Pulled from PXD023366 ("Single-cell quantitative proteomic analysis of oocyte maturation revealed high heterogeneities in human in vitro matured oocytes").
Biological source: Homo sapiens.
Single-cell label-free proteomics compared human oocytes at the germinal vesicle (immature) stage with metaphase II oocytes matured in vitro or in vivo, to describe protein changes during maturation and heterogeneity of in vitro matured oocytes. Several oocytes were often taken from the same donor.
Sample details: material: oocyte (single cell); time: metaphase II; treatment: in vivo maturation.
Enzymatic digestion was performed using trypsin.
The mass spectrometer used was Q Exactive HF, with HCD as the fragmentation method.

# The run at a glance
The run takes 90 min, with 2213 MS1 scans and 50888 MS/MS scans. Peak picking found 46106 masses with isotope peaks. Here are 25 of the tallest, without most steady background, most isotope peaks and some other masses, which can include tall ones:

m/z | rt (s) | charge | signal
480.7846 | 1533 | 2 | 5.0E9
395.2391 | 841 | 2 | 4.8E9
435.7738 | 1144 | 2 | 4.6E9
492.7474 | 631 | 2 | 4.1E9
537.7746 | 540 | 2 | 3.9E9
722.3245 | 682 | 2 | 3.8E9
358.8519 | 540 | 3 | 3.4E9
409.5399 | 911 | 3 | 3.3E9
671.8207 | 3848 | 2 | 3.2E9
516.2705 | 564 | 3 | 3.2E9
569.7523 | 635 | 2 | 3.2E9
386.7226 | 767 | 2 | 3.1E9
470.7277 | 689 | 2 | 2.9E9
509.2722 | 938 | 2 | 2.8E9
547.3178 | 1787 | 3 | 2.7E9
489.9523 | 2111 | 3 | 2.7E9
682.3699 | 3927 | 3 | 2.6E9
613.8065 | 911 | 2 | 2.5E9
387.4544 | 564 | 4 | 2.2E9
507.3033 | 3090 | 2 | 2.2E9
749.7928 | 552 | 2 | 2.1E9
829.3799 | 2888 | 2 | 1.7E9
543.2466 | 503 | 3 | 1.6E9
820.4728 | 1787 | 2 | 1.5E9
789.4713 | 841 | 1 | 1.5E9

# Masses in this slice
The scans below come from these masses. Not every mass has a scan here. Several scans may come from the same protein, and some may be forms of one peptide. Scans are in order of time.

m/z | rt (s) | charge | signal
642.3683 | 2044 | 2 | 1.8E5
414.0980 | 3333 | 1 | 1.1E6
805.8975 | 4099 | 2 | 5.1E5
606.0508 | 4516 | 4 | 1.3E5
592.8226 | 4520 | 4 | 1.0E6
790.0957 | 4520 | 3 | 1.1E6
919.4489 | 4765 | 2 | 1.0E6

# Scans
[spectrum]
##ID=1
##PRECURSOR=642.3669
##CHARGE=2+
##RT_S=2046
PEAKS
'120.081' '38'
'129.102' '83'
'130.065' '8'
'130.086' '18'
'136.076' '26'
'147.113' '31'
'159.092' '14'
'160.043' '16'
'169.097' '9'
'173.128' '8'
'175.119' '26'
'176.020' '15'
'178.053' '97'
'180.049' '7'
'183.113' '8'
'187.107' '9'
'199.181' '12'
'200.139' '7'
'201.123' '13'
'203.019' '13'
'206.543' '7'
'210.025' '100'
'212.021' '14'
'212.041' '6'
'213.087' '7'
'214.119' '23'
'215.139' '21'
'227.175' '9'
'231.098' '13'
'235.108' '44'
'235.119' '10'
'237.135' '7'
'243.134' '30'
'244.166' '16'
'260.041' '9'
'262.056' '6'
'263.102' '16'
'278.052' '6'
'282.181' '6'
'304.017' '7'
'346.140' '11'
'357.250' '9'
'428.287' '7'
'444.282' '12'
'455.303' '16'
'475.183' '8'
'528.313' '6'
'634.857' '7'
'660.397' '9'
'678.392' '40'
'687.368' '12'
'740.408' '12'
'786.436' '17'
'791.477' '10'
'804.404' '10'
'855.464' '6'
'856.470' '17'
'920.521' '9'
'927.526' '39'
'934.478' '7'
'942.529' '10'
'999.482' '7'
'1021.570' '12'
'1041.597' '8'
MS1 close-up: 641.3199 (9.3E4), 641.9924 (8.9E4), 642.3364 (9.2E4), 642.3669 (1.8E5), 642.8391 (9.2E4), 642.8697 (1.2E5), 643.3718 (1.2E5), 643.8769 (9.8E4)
Rank 1: IEVGVVTVENPK
Match probability: 85%
From: Proteasome subunit alpha type-6 (PSMA6, P60900)
Annotated peaks: y1 at 147.113; y2 at 244.166; y6 at 687.368; y7 at 786.436; y9 at 942.529; y10 at 1041.597; b2 at 243.134; y1-18 at 129.102; y1-17 at 130.086; a2 at 215.139

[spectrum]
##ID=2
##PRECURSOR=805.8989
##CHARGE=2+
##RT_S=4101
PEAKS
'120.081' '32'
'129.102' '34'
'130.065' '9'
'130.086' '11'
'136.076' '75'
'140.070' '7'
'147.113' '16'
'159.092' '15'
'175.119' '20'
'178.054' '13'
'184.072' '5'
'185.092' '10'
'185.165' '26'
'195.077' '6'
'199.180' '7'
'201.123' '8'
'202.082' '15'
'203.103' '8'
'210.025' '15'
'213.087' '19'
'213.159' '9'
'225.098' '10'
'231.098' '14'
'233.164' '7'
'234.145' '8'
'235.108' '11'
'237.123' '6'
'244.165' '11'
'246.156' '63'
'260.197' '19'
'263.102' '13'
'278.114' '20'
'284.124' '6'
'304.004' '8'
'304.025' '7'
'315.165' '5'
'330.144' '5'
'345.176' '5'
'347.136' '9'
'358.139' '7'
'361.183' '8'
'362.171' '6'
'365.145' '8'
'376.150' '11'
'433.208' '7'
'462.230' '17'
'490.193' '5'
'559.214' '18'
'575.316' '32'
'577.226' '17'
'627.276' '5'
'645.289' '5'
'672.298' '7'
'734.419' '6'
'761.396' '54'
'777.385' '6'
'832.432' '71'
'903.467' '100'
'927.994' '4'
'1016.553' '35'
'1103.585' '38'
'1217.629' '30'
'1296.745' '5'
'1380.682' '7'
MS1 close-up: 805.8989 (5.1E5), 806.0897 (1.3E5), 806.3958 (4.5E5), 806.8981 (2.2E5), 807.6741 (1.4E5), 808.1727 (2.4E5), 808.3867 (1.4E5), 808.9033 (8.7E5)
Rank 1: ETYNSLAAWLTDAR
Match probability: 99%
From: Ras-related protein Rab-4B (RAB4B, P61018)
Annotated peaks: y1 at 175.119; y2 at 246.156; y3 at 361.183; y4 at 462.230; y5 at 575.316; y6 at 761.396; y7 at 832.432; y8 at 903.467; y9 at 1016.553; y10 at 1103.585; y11 at 1217.629; y12 at 1380.682; b2 at 231.098; b2-18 at 213.087; b3-18 at 376.150; b4-18 at 490.193; b5-18 at 577.226; a2 at 203.103; internal NS-18 at 184.072; internal SL at 201.123; internal NS at 202.082; internal YN at 278.114; internal NSL at 315.165; internal YNS-18 at 347.136; internal YNS at 365.145; imm Y at 136.076; imm W at 159.092

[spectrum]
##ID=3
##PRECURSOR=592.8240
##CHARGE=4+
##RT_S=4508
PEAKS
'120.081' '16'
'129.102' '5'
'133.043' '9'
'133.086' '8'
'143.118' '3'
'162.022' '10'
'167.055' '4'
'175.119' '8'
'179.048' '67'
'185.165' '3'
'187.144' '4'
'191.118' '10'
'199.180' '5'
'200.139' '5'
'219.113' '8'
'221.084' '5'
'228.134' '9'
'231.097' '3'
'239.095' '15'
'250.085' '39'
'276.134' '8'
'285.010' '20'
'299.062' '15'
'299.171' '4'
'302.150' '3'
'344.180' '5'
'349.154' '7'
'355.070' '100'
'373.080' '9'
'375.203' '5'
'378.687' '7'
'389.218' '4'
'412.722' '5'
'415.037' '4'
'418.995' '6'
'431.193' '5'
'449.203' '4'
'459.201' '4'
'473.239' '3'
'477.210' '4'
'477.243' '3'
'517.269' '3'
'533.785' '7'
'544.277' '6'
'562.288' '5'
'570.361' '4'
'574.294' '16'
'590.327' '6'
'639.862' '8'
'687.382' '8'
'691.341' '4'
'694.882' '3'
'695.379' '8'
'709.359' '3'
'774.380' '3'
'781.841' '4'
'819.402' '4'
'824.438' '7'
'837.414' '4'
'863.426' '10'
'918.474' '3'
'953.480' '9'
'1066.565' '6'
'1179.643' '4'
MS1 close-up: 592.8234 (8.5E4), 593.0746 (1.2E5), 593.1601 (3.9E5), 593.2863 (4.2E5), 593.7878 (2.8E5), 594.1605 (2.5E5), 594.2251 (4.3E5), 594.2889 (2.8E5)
Rank 1: KFDVNTSAVQVLIEHIGNLDR
Match probability: 99%
From: Clathrin heavy chain 1 (CLTC, Q00610)
Annotated peaks: y1 at 175.119; y4 at 517.269; y5 at 574.294; y6 at 687.382; y7 at 824.438; y7^2 at 412.722; y8 at 953.480; y8^2 at 477.243; y9 at 1066.565; y9^2 at 533.785; y10 at 1179.643; y10^2 at 590.327; y11^2 at 639.862; b8 at 863.426; y12-18^2 at 694.882; y12-17^2 at 695.379; b4-17 at 473.239; b6-18^2 at 344.180; b7-18 at 774.380; internal AVQ at 299.171; imm F at 120.081

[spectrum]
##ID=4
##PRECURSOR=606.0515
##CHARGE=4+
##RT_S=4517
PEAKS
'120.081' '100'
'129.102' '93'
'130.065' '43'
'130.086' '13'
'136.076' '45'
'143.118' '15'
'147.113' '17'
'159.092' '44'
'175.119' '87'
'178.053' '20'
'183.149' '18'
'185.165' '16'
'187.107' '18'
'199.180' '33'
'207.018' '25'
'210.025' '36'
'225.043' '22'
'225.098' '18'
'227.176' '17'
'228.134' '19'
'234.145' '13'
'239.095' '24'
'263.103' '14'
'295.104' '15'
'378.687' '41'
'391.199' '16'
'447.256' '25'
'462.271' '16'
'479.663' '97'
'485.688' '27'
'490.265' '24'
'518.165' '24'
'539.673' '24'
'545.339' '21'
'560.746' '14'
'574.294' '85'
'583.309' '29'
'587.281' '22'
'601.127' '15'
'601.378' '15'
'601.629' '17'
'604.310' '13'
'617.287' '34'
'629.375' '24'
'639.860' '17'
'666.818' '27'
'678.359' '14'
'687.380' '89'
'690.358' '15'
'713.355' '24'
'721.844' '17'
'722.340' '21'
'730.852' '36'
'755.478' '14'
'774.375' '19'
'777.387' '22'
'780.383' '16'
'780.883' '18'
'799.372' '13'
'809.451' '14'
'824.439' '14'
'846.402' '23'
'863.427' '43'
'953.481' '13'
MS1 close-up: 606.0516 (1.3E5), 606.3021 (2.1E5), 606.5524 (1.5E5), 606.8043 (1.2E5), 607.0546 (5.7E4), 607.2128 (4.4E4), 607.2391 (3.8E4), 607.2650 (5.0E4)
Rank 1: no reliable match

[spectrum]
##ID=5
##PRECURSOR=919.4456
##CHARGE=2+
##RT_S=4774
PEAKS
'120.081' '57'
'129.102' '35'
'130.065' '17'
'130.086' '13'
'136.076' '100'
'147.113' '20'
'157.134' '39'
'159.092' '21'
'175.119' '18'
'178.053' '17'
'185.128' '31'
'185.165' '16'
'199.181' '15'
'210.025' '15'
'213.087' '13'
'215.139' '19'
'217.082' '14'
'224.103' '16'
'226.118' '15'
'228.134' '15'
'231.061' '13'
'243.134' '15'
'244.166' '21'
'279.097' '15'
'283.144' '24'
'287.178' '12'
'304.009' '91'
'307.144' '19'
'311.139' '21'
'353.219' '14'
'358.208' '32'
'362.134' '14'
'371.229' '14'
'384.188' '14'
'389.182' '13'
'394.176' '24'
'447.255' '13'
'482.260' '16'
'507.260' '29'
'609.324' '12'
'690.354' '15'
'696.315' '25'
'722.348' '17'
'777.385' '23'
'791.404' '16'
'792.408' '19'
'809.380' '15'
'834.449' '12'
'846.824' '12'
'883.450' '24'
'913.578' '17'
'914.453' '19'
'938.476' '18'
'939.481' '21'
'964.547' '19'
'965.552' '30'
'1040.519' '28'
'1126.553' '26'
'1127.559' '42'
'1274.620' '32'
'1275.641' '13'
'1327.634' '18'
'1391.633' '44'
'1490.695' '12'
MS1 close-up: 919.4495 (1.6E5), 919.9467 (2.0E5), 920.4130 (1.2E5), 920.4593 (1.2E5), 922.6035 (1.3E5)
Rank 1: ALYDTFSTFGN[Deamidated]ILSC[Carbamidomethyl]K
Match probability: 85%
From: Polyadenylate-binding protein 1-like (PABPC1L, Q4VXU2)
Annotated peaks: y1 at 147.113; y2 at 307.144; y3 at 394.176; y4 at 507.260; y7 at 792.408; y9 at 1040.519; y10 at 1127.559; y11 at 1274.620; y13 at 1490.695; b2 at 185.128; y1-18 at 129.102; y1-17 at 130.086; a2 at 157.134; imm F at 120.081; imm Y at 136.076

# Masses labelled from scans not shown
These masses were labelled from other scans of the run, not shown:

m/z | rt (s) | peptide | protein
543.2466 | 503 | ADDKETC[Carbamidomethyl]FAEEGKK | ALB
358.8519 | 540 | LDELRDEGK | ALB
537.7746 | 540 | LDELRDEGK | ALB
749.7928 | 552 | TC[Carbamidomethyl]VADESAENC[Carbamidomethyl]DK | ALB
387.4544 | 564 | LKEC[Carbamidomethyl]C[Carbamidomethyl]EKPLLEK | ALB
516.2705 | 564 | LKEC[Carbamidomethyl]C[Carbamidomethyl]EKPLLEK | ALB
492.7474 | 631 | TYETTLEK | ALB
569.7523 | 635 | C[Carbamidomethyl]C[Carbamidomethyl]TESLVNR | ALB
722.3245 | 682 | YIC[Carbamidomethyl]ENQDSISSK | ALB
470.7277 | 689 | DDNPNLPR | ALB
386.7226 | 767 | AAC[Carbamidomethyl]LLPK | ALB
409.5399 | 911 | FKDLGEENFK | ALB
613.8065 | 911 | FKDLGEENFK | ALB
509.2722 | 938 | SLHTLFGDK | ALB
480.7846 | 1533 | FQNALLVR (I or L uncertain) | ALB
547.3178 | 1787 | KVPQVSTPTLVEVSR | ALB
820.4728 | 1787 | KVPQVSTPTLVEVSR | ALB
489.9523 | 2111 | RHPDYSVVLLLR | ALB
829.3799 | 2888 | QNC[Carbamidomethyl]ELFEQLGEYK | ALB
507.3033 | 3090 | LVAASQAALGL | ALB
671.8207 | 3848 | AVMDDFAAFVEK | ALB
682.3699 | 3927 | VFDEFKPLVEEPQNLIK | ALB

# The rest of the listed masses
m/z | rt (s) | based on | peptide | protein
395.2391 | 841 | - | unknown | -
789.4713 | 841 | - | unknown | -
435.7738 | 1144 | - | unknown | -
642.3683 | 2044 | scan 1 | IEVGVVTVENPK | PSMA6
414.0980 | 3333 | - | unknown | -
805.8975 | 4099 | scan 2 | ETYNSLAAWLTDAR | RAB4B
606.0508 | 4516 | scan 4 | unknown | -
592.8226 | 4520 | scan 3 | KFDVNTSAVQVLIEHIGNLDR | CLTC
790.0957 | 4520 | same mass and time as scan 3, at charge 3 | KFDVNTSAVQVLIEHIGNLDR | CLTC
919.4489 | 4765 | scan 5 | ALYDTFSTFGN[Deamidated]ILSC[Carbamidomethyl]K | PABPC1L